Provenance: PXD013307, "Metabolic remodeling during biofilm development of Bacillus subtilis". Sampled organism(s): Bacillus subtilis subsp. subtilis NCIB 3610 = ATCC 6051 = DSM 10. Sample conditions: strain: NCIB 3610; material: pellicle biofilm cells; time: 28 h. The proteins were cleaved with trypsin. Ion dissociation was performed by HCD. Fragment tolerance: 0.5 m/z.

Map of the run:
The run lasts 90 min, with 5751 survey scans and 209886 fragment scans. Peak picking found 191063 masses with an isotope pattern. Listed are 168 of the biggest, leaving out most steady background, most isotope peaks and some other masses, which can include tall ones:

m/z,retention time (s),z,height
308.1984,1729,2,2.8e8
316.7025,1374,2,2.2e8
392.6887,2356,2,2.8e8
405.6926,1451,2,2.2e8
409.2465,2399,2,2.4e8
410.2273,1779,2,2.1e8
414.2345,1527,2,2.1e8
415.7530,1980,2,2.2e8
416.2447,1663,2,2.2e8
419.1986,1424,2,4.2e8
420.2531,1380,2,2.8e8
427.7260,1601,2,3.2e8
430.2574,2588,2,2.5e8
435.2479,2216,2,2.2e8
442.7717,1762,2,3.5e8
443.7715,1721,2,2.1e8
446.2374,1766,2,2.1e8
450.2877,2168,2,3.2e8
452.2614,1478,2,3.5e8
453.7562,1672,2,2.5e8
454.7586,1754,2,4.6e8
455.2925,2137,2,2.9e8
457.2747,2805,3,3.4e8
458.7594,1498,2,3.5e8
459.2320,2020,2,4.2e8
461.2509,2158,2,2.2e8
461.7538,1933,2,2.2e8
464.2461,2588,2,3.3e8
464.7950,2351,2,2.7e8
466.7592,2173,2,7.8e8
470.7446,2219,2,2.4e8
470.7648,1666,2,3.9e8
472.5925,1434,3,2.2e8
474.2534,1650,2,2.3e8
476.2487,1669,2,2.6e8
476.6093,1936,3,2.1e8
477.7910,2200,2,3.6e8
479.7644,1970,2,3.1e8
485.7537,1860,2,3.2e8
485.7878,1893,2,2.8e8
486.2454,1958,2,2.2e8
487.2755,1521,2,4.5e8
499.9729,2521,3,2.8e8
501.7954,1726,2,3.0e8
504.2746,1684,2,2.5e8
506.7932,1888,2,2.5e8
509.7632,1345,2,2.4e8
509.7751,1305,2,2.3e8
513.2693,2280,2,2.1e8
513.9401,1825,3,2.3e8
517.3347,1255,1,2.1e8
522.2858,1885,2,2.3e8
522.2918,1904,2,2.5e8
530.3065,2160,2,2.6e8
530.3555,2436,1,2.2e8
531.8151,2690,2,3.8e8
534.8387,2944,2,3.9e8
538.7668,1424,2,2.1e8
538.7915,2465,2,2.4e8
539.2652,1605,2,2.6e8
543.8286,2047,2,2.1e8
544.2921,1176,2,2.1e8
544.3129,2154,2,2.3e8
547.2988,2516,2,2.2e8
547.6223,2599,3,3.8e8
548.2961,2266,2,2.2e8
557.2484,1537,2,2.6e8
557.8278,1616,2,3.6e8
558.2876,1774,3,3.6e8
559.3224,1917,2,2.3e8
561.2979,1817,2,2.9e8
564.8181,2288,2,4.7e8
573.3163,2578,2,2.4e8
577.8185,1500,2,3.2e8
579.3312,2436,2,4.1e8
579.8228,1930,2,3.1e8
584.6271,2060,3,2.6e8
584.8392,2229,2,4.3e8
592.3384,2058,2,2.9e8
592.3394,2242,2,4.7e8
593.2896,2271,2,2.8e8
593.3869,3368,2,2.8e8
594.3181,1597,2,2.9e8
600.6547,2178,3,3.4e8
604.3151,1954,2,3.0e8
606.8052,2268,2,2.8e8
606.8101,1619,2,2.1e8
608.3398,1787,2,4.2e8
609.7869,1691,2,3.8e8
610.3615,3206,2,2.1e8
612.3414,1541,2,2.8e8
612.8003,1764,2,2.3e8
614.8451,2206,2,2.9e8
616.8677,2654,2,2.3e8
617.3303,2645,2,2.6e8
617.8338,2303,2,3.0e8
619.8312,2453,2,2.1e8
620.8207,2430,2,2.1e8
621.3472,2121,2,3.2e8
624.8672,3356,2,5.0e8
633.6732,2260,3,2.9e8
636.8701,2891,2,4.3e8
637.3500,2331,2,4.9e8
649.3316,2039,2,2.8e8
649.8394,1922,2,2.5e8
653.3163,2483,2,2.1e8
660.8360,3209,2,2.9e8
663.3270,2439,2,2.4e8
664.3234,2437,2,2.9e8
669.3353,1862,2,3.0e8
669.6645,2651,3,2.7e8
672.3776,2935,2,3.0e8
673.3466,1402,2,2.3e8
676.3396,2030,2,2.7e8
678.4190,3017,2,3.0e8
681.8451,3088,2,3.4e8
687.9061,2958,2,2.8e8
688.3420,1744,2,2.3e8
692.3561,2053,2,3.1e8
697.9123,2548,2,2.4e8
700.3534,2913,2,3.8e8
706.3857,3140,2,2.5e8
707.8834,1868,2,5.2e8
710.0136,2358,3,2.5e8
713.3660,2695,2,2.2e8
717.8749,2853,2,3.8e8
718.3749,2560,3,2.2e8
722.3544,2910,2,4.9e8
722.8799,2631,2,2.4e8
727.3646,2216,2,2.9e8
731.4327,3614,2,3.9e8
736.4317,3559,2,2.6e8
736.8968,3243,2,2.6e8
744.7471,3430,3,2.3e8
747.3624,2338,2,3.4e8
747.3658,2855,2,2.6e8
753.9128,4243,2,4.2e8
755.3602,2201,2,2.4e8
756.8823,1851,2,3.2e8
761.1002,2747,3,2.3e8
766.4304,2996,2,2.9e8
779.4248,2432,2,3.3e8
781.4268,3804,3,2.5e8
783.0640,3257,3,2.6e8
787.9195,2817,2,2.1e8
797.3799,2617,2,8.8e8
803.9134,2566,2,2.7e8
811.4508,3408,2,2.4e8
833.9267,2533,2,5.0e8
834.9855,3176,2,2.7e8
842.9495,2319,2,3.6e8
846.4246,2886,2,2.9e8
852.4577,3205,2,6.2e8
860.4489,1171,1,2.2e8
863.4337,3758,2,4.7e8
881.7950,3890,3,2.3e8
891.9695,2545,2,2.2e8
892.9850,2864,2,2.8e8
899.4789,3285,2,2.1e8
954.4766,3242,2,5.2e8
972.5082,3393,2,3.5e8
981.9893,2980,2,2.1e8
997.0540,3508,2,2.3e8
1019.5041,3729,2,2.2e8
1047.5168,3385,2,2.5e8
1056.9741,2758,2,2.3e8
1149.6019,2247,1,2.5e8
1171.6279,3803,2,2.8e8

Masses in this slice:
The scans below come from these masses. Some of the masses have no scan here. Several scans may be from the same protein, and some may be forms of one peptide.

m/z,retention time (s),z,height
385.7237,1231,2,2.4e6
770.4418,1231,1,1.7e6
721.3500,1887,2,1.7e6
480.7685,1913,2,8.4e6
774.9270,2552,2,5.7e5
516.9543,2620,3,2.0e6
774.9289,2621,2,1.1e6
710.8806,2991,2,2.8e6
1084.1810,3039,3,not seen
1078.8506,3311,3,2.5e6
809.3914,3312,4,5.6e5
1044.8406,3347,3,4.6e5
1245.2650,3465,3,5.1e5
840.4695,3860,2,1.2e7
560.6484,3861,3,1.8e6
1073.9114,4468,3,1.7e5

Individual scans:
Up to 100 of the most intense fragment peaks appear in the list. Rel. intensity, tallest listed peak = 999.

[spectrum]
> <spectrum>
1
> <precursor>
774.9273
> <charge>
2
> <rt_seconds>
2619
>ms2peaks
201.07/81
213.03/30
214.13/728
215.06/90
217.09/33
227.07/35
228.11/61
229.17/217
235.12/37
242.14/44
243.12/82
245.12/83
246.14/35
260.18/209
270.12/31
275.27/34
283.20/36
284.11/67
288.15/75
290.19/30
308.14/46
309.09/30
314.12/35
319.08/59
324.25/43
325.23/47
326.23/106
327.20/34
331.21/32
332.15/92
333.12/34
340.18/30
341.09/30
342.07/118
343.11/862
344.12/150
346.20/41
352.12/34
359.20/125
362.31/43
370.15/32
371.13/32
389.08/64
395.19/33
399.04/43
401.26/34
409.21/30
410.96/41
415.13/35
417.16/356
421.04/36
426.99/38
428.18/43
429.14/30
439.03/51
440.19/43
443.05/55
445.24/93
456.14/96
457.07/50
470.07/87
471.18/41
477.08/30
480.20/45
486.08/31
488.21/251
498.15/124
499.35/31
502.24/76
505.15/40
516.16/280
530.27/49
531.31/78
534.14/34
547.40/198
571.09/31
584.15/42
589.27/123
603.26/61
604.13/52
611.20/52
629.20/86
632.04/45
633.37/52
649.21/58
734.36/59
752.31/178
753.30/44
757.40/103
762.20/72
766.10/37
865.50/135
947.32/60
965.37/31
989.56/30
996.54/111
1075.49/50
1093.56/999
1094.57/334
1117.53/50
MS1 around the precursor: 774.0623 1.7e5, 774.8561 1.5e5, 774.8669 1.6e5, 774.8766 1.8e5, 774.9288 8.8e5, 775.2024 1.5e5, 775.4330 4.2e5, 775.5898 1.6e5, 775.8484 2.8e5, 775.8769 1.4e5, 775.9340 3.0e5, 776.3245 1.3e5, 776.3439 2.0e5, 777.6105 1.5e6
Possible sequences:
- NVELPMIYSGIGKK - confident, 99%
Protein: Uncharacterized ABC transporter ATP-binding protein YknY (yknY, O31711)
Fragment ions: 214.13 [b2], 275.27 [y2], 314.12 [y3-H2O], 332.15 [y3], 343.11 [b3], 445.24 [y4], 456.14 [b4], 502.24 [y5], 547.40 [y10++], 589.27 [y6], 734.36 [y7-H2O], 752.31 [y7], 753.30 [y7 13C], 865.50 [y8], 996.54 [y9], 1075.49 [y10-H2O], 1093.56 [y10], 1094.57 [y10 13C]

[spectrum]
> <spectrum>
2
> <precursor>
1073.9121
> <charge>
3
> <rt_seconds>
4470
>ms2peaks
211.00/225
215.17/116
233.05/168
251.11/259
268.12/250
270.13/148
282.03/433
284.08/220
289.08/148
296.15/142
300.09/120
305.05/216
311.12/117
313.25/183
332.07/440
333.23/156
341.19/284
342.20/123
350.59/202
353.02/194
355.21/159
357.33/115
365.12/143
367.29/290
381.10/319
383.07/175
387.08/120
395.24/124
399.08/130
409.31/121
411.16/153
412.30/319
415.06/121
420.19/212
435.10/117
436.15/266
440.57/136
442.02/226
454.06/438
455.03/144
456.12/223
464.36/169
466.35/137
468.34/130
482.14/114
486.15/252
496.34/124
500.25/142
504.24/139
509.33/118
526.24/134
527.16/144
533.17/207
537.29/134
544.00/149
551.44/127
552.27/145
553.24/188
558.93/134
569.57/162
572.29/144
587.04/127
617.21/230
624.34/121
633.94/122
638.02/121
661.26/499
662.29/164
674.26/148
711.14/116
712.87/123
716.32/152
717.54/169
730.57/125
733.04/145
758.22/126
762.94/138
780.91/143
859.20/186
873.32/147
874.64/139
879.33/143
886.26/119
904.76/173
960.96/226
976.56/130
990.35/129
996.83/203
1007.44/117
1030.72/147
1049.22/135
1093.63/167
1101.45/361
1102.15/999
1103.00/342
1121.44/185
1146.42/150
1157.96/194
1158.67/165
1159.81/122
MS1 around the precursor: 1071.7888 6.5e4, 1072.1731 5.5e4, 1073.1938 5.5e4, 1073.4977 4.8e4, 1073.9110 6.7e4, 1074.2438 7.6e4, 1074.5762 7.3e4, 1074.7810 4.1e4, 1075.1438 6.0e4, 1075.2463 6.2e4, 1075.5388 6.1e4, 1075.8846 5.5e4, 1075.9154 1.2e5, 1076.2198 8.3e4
Possible sequences: unidentified

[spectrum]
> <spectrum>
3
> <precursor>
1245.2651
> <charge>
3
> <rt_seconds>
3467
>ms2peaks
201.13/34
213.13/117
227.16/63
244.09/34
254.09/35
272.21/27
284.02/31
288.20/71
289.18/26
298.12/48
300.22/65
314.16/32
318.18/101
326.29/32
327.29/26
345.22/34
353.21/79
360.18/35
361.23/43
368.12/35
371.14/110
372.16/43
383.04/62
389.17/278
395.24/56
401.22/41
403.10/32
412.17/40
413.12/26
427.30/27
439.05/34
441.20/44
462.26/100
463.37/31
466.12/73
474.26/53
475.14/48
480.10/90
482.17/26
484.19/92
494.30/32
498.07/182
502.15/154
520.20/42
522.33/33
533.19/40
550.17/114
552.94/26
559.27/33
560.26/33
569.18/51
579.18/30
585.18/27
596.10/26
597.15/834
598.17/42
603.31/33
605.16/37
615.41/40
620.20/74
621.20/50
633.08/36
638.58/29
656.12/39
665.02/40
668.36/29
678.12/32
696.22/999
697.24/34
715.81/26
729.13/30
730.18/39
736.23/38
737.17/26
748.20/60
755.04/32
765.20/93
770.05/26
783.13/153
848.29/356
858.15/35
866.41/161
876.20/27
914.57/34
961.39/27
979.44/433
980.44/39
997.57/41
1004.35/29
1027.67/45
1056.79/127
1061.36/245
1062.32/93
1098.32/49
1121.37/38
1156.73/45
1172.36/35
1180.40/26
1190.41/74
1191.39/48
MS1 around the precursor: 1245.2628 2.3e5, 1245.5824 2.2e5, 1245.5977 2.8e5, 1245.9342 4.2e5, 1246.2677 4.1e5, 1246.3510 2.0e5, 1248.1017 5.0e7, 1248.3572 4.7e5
Possible sequences:
- TSEAIMDQFTALNAEGTTIVLVTHEPEVADC(cam)TNR - probable, 90%
Protein: Uncharacterized ABC transporter ATP-binding protein YknY (yknY, O31711)
Fragment ions: 318.18 [b3], 371.14 [b4-H2O], 389.17 [b4], 484.19 [b5-H2O], 502.15 [b5], 533.19 [y4-NH3], 550.17 [y4], 730.18 [b7-H2O], 736.23 [y6], 748.20 [b7], 848.29 [a8], 1056.79 [y19++], 1061.36 [y9], 1062.32 [y9 13C], 1190.41 [y10], 1191.39 [y10 13C]

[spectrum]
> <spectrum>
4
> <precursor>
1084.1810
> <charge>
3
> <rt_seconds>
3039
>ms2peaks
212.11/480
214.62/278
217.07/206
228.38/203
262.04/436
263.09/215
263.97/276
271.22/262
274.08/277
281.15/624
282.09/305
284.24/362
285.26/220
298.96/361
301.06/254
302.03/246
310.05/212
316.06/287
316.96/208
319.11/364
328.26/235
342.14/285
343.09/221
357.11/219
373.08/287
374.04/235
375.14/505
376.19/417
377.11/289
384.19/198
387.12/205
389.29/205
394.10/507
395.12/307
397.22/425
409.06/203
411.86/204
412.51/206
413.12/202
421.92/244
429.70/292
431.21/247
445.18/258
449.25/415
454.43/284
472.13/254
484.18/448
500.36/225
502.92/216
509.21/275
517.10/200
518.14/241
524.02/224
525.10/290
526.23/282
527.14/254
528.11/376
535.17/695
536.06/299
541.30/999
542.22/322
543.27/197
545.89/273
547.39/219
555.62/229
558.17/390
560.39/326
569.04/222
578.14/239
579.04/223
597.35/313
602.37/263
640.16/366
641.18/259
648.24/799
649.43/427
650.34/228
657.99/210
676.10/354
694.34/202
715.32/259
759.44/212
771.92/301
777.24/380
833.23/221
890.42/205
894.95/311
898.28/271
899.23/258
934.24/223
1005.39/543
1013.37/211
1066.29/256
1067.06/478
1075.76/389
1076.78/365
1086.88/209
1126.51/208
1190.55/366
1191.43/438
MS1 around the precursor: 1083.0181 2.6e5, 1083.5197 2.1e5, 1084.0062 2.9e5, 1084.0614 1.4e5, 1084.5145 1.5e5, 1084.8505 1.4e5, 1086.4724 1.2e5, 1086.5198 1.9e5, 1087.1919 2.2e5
Possible sequences:
- STIM(ox)NIIGC(cam)LDRPTSGTYQLDGEDISSYK - probable, 90%
Protein: Uncharacterized ABC transporter ATP-binding protein YknY (yknY, O31711)
Fragment ions: 310.05 [y2], 397.22 [y3], 431.21 [b4-H2O], 449.25 [b4], 484.18 [y4], 597.35 [y5], 694.34 [y6-H2O], 898.28 [y8], 1013.37 [y9], 1126.51 [y10]

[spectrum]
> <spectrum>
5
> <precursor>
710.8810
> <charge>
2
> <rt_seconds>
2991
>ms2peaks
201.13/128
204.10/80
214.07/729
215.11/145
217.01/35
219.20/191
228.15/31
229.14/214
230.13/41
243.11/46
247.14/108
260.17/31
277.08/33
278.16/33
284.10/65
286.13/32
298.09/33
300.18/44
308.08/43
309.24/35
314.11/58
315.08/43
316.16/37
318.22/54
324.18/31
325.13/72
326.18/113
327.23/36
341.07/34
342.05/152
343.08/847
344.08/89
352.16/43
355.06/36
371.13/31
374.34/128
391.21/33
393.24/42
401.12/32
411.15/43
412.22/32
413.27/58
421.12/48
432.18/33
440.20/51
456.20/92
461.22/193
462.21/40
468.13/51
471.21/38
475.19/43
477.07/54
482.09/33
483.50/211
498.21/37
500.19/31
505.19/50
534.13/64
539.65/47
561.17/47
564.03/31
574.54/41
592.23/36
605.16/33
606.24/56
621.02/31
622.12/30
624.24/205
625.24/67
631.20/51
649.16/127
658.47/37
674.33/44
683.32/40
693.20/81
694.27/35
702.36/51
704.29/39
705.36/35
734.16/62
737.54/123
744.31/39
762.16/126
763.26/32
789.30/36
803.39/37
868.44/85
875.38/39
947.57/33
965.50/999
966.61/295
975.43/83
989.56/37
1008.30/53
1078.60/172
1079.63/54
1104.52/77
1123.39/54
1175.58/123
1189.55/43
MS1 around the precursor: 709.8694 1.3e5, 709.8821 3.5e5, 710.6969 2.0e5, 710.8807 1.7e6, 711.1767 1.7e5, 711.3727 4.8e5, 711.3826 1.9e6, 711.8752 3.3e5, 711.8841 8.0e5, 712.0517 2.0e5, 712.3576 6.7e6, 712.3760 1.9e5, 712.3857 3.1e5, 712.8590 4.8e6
Against scan 1, this peptide measures about 128.09 Da lighter. The peaks in common include scan 1's b2, b3 and b4. Moved by the same mass: scan 1's y3 to 204.10 (y2 here), y5 to 374.34 (y4 here), y6 to 461.22 (y5 here), y7 to 624.24 (y6 here), y8 to 737.54 (y7 here).
Possible sequences:
- NVELPMIYSGIGK - confident, 99%
Protein: Uncharacterized ABC transporter ATP-binding protein YknY (yknY, O31711)
Fragment ions: 204.10 [y2], 214.07 [b2], 300.18 [y3-NH3], 325.13 [b3-H2O], 326.18 [b3-NH3], 343.08 [b3], 374.34 [y4], 456.20 [b4], 461.22 [y5], 462.21 [y5 13C], 483.50 [y9++], 606.24 [y6-H2O], 624.24 [y6], 625.24 [y6 13C], 737.54 [y7], 868.44 [y8], 965.50 [y9], 966.61 [y9 13C], 1078.60 [y10], 1079.63 [y10 13C], 1104.52 [b10]

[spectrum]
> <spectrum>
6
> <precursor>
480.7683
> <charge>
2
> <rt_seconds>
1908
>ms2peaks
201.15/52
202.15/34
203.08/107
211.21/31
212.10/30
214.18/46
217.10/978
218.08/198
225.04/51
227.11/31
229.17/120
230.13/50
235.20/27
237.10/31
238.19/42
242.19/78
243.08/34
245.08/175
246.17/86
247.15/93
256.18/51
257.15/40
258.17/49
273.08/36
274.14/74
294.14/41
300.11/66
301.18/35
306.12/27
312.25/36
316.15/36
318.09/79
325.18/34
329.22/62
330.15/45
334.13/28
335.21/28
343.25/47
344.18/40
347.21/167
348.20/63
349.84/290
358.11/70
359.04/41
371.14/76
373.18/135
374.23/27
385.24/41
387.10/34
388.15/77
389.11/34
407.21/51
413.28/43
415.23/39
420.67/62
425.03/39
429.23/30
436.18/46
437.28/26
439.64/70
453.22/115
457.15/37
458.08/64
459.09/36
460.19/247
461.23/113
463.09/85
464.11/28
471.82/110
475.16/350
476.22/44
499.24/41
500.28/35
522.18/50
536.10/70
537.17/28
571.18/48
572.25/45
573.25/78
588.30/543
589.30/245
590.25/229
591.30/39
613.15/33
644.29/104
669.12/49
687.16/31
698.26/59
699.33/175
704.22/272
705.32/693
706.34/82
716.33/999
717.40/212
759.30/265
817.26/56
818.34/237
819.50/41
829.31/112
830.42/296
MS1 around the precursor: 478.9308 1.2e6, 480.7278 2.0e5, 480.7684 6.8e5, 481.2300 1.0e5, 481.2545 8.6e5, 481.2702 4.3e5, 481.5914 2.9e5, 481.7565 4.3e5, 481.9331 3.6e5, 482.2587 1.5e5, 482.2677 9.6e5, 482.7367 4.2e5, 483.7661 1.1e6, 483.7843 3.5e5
Possible sequences:
- MIQLSNVR - confident, 99%
Protein: Uncharacterized ABC transporter ATP-binding protein YknY (yknY, O31711)
Fragment ions: 217.10 [a2], 227.11 [b2-H2O], 245.08 [b2], 274.14 [y2], 349.84 [y6-H2O++], 371.14 [y3-NH3], 373.18 [b3], 374.23 [b3 13C], 388.15 [y3], 457.15 [y4-H2O], 471.82 [p-H2O++], 475.16 [y4], 476.22 [y4 13C], 573.25 [b5], 588.30 [y5], 589.30 [y5 13C], 699.33 [y6-NH3], 716.33 [y6], 717.40 [y6 13C], 829.31 [y7]

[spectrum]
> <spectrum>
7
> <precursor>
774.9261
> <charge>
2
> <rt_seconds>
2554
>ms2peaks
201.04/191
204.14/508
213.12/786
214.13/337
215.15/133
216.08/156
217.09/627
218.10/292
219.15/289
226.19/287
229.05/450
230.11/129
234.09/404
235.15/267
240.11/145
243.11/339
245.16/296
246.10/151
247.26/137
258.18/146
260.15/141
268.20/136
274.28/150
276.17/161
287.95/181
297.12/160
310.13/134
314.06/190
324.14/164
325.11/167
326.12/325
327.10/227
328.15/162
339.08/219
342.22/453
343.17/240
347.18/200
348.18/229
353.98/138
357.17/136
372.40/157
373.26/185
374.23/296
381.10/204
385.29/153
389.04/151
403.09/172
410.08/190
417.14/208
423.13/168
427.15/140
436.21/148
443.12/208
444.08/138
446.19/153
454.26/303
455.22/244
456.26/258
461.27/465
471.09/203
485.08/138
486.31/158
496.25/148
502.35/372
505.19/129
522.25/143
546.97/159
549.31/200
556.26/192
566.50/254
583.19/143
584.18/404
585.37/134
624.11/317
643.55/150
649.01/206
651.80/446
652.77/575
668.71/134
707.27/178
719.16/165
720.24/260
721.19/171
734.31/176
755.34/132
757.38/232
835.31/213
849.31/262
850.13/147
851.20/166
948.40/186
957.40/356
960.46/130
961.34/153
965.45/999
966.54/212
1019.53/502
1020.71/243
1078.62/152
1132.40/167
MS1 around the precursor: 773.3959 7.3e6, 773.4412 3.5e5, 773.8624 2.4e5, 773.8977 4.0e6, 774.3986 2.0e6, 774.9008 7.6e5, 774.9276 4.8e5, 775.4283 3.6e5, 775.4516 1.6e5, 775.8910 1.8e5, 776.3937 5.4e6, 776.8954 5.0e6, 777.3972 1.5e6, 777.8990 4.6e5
Relative to scan 5, the neutral mass is about 128.09 Da heavier. The peaks in common include that scan's y2, y4, y5, y9 and y10. Shifted by that mass: that scan's b2 to 342.22 (b3 here), b3 to 471.09 (b4 here), b4 to 584.18 (b5 here).
Possible sequences:
- KNVELPMIYSGIGK - confident, 99%
Protein: Uncharacterized ABC transporter ATP-binding protein YknY (yknY, O31711)
Fragment ions: 204.14 [y2], 226.19 [b2-NH3], 243.11 [b2], 324.14 [b3-H2O], 325.11 [b3-NH3], 342.22 [b3], 357.17 [y4-NH3], 374.23 [y4], 454.26 [b4-NH3], 461.27 [y5], 471.09 [b4], 584.18 [b5], 585.37 [b5 13C], 965.45 [y9], 966.54 [y9 13C], 1078.62 [y10]

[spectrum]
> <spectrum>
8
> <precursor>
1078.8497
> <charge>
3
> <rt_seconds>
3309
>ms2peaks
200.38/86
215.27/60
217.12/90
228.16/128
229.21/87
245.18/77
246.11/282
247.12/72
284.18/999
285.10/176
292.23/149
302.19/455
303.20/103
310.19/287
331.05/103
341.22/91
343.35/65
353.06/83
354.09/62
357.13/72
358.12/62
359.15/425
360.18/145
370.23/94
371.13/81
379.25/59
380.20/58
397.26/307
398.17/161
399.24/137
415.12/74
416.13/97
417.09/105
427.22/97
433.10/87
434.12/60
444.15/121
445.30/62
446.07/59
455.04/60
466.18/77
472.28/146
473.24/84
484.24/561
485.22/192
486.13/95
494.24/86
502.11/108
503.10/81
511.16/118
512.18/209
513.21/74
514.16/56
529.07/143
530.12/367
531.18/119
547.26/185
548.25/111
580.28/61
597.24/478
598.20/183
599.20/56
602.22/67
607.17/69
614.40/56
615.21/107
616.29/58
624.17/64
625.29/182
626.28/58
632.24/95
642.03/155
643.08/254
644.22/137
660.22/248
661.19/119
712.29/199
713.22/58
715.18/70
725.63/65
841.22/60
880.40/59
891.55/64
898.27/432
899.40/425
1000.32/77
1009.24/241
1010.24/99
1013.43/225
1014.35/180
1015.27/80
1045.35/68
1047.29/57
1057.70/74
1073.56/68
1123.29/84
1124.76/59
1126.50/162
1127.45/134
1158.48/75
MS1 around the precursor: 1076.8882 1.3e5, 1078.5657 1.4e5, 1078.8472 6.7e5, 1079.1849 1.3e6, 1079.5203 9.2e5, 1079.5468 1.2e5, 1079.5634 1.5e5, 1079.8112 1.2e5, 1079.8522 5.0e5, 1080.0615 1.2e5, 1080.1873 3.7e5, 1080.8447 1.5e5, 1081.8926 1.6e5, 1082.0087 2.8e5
Against scan 4, the neutral mass is about 15.99 Da lighter. The peaks in common include that scan's y2, y3, y4, y5, y8, y9 and y10.
Possible sequences:
- STIMNIIGC(cam)LDRPTSGTYQLDGEDISSYK - confident, 99%
Protein: Uncharacterized ABC transporter ATP-binding protein YknY (yknY, O31711)
Fragment ions: 284.18 [b3-H2O], 302.19 [b3], 310.19 [y2], 379.25 [y3-H2O], 397.26 [y3], 466.18 [y4-H2O], 484.24 [y4], 485.22 [y4 13C], 530.12 [b5-NH3], 531.18 [b5-NH3 13C], 547.26 [b5], 580.28 [y5-NH3], 597.24 [y5], 598.20 [y5 13C], 712.29 [y6], 713.22 [y6 13C], 880.40 [y8-H2O], 898.27 [y8], 1009.24 [y18++], 1013.43 [y9], 1014.35 [y9 13C], 1123.29 [y20++], 1126.50 [y10], 1127.45 [y10 13C]

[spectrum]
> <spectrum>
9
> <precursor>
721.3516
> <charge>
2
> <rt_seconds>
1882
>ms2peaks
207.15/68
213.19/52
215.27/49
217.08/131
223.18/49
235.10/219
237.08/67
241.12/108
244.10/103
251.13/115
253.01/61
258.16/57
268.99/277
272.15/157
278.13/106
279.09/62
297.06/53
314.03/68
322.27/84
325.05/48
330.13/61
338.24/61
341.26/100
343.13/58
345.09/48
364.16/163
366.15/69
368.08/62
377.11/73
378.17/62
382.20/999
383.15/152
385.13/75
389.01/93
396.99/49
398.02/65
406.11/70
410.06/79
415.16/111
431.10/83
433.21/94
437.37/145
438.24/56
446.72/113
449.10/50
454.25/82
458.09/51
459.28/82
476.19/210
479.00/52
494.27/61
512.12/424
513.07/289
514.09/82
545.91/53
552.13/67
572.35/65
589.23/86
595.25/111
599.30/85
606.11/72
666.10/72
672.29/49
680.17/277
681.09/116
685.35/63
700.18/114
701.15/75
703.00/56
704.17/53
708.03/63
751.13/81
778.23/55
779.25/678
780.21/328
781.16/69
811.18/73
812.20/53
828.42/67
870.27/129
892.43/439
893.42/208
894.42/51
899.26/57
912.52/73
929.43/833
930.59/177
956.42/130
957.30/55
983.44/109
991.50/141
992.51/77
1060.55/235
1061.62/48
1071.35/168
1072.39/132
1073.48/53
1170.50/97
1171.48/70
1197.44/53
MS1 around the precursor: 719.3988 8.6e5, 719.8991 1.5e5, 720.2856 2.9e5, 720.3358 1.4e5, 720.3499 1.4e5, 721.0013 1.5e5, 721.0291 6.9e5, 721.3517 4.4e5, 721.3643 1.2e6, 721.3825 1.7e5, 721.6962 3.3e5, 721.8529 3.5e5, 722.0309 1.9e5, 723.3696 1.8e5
Possible sequences:
- MLHMPNELSGGQK - confident, 99%
Protein: Uncharacterized ABC transporter ATP-binding protein YknY (yknY, O31711)
Fragment ions: 217.08 [a2], 258.16 [y2-NH3], 364.16 [b3-H2O], 382.20 [b3], 383.15 [b3 13C], 459.28 [y5-NH3], 476.19 [y5], 572.35 [y6-NH3], 589.23 [y6], 599.30 [y11++], 929.43 [y9], 930.59 [y9 13C], 1060.55 [y10], 1061.62 [y10 13C], 1197.44 [y11]

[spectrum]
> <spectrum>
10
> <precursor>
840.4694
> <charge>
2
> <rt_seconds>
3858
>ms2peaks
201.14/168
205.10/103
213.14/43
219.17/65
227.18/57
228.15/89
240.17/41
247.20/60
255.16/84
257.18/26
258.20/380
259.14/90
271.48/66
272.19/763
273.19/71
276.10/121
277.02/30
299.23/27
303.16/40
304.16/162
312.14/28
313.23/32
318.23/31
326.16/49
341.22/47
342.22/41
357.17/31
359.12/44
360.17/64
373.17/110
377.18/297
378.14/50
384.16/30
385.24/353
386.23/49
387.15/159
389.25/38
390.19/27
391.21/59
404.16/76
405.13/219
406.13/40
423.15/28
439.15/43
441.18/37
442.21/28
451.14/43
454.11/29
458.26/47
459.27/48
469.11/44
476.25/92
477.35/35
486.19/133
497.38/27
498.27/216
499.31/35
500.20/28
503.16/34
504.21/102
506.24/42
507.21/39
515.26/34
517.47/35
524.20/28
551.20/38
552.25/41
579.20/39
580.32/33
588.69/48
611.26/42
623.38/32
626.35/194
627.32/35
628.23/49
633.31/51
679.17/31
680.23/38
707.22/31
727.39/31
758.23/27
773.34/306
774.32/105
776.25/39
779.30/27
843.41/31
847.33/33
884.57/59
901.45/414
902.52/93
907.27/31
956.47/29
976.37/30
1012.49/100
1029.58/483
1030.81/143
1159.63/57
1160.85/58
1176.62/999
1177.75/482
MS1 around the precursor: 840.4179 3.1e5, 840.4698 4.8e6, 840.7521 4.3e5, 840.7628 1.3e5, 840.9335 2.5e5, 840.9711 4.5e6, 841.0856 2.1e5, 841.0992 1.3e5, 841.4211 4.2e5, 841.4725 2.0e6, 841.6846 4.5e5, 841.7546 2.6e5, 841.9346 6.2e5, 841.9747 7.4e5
Possible sequences:
- SIGFVFQQFQLLPR - confident, 99%
Protein: Uncharacterized ABC transporter ATP-binding protein YknY (yknY, O31711)
Fragment ions: 201.14 [b2], 240.17 [b3-H2O], 255.16 [y2-NH3], 258.20 [b3], 272.19 [y2], 377.18 [a4], 385.24 [y3], 386.23 [y3 13C], 387.15 [b4-H2O], 405.13 [b4], 406.13 [b4 13C], 476.25 [a5], 486.19 [b5-H2O], 498.27 [y4], 499.31 [y4 13C], 504.21 [b5], 623.38 [a6], 626.35 [y5], 627.32 [y5 13C], 633.31 [b6-H2O], 773.34 [y6], 774.32 [y6 13C], 779.30 [b7], 901.45 [y7], 902.52 [y7 13C], 1012.49 [y8-NH3], 1029.58 [y8], 1159.63 [y9-NH3], 1176.62 [y9], 1177.75 [y9 13C]

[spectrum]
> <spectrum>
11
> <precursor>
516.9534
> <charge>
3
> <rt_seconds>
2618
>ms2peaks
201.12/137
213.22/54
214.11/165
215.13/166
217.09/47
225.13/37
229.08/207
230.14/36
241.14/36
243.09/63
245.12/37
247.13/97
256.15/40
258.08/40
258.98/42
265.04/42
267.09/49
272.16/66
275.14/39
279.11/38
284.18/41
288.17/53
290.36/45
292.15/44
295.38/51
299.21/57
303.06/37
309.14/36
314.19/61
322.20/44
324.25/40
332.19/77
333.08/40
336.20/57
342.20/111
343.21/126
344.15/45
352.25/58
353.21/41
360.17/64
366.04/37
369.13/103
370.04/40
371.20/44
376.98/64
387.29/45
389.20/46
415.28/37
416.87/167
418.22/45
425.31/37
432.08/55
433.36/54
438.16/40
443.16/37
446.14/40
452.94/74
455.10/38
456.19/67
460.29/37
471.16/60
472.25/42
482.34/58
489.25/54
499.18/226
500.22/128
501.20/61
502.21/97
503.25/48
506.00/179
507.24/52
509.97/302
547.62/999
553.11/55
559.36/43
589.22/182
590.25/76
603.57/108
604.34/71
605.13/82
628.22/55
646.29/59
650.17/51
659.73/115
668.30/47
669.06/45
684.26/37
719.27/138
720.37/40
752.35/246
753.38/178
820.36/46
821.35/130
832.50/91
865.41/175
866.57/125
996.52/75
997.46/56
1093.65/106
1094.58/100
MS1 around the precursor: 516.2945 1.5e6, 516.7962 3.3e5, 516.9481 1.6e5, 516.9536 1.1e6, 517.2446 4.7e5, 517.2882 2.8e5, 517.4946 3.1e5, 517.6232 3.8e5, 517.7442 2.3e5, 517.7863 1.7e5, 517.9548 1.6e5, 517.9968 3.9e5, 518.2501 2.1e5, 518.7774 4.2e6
The same neutral mass as scan 1, in a different charge state and at about the same time. The peaks in common include scan 1's y3, y5, y6, y7, y8, y9, y10 and y10++.
Possible sequences:
- NVELPMIYSGIGKK - confident, 99%
Protein: Uncharacterized ABC transporter ATP-binding protein YknY (yknY, O31711)
Fragment ions: 214.11 [b2], 275.14 [y2], 332.19 [y3], 343.21 [b3], 456.19 [b4], 499.18 [y9++], 502.21 [y5], 547.62 [y10++], 589.22 [y6], 590.25 [y6 13C], 684.26 [b6], 752.35 [y7], 865.41 [y8], 866.57 [y8 13C], 996.52 [y9], 997.46 [y9 13C], 1093.65 [y10]

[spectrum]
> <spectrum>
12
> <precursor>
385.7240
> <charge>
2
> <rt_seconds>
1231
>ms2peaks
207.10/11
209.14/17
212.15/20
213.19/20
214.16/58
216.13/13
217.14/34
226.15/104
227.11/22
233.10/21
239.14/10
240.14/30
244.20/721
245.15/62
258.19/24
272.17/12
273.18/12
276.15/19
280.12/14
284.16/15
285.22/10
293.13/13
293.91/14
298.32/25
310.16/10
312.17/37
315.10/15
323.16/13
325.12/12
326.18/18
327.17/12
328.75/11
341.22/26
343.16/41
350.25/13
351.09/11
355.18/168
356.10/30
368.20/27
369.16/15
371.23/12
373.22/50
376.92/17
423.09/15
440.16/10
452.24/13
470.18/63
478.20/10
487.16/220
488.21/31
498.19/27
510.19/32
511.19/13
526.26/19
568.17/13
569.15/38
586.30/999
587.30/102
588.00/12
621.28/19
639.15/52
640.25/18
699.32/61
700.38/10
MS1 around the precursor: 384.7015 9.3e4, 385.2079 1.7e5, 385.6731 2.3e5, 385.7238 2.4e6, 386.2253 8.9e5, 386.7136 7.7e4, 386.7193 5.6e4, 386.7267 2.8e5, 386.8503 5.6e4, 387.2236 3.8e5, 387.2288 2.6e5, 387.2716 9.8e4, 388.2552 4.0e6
Possible sequences:
- AIVNEPK - probable, 90%
Protein: Uncharacterized ABC transporter ATP-binding protein YknY (yknY, O31711)
Fragment ions: 226.15 [y2-H2O], 244.20 [y2], 355.18 [y3-H2O], 373.22 [y3], 470.18 [y4-NH3], 487.16 [y4], 488.21 [y4 13C], 510.19 [b5-NH3], 511.19 [b5-NH3 13C], 586.30 [y5], 587.30 [y5 13C], 699.32 [y6], 700.38 [y6 13C]

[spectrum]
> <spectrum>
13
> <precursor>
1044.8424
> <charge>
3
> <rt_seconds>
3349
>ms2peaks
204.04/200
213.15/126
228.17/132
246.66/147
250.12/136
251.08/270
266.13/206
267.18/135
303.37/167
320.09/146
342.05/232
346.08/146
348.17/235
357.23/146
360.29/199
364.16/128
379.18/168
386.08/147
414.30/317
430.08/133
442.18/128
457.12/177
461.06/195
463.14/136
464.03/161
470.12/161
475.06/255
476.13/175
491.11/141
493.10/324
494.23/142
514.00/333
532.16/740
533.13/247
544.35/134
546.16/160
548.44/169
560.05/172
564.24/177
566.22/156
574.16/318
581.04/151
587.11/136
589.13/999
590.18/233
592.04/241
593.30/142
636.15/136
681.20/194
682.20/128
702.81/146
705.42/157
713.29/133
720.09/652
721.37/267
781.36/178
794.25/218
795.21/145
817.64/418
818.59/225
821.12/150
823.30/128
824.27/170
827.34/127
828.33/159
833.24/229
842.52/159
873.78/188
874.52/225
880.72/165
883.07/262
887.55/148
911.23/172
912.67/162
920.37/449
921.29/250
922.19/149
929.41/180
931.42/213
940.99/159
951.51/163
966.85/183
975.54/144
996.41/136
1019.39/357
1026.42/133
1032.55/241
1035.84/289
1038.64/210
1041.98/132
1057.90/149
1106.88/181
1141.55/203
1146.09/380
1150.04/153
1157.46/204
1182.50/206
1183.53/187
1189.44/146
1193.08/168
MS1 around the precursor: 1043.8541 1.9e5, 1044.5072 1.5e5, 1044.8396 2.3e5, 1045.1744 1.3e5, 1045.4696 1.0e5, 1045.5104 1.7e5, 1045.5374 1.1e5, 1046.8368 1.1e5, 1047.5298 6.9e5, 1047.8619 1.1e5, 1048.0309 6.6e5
Possible sequences:
- ETFDVLHSIDLDIHQGEYVSIMGPSGSGK via the M+1 peak - probable, 95%
Protein: Uncharacterized ABC transporter ATP-binding protein YknY (yknY, O31711)
Fragment ions: 204.04 [y2], 348.17 [y4], 475.06 [b4-H2O], 493.10 [b4], 494.23 [b4 13C], 532.16 [y6], 533.13 [y6 13C], 574.16 [b5-H2O], 589.13 [y7], 590.18 [y7 13C], 720.09 [y8], 817.64 [y16++], 824.27 [b7-H2O], 833.24 [y9], 920.37 [y10], 921.29 [y10 13C], 929.41 [b8], 931.42 [y18++], 975.54 [b17++], 1019.39 [y11], 1150.04 [b20++], 1157.46 [b10], 1182.50 [y12], 1183.53 [y12 13C]

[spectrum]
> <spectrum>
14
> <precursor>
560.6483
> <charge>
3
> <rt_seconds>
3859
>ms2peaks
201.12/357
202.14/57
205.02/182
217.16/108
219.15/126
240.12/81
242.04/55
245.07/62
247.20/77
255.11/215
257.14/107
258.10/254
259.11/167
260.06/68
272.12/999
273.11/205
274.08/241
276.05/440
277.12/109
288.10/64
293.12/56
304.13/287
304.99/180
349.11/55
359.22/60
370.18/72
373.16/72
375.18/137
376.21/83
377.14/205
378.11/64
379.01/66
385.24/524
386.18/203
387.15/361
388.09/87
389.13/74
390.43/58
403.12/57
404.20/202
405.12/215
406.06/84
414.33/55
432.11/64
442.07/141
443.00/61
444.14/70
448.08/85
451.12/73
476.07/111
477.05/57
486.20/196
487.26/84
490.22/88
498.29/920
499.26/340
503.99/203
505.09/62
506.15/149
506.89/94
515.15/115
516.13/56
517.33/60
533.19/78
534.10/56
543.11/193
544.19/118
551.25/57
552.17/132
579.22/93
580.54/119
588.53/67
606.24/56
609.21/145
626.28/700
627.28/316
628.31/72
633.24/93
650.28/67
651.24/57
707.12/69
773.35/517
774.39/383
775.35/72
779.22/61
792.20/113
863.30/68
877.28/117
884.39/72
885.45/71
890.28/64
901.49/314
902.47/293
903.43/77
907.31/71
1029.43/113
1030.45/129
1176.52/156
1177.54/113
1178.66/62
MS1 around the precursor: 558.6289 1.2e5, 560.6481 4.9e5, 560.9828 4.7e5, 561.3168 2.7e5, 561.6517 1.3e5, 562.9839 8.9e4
Same neutral mass as scan 10, in a different charge state and at about the same time. The peaks in common include scan 10's y2, y3, y4, y5, y6, y7, y8 and y9.
Possible sequences:
- SIGFVFQQFQLLPR - confident, 99%
Protein: Uncharacterized ABC transporter ATP-binding protein YknY (yknY, O31711)
Fragment ions: 201.12 [b2], 240.12 [b3-H2O], 255.11 [y2-NH3], 258.10 [b3], 272.12 [y2], 377.14 [a4], 385.24 [y3], 387.15 [b4-H2O or y6++], 405.12 [b4], 406.06 [b4 13C], 486.20 [b5-H2O], 487.26 [b5-H2O 13C], 498.29 [y4], 499.26 [y4 13C], 515.15 [y8++], 626.28 [y5], 627.28 [y5 13C], 633.24 [b6-H2O], 773.35 [y6], 901.49 [y7], 1029.43 [y8], 1176.52 [y9], 1177.54 [y9 13C]

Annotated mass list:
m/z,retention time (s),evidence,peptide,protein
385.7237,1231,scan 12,AIVNEPK,yknY
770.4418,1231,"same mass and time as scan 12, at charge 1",AIVNEPK,yknY
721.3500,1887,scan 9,MLHMPNELSGGQK,yknY
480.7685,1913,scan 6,MIQLSNVR,yknY
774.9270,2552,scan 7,KNVELPMIYSGIGK,yknY
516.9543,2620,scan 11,NVELPMIYSGIGKK,yknY
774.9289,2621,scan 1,NVELPMIYSGIGKK,yknY
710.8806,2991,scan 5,NVELPMIYSGIGK,yknY
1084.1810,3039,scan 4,STIM(ox)NIIGC(cam)LDRPTSGTYQLDGEDISSYK,yknY
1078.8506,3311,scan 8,STIMNIIGC(cam)LDRPTSGTYQLDGEDISSYK,yknY
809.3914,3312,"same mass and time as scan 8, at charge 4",STIMNIIGC(cam)LDRPTSGTYQLDGEDISSYK,yknY
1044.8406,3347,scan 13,ETFDVLHSIDLDIHQGEYVSIMGPSGSGK via the M+1 peak,yknY
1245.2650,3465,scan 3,TSEAIMDQFTALNAEGTTIVLVTHEPEVADC(cam)TNR,yknY
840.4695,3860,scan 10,SIGFVFQQFQLLPR,yknY
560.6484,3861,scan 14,SIGFVFQQFQLLPR,yknY
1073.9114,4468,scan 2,unassigned,-

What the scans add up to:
- Scans 1, 3, 4, 5, 6, 7, 8, 9, 10, 11, 12, 13 and 14: 10 peptides of Uncharacterized ABC transporter ATP-binding protein YknY (yknY, O31711). These scans cover residues 1-8, 16-73, 84-97, 102-116, 135-147, 155-161 and 176-209 of its 230 residues.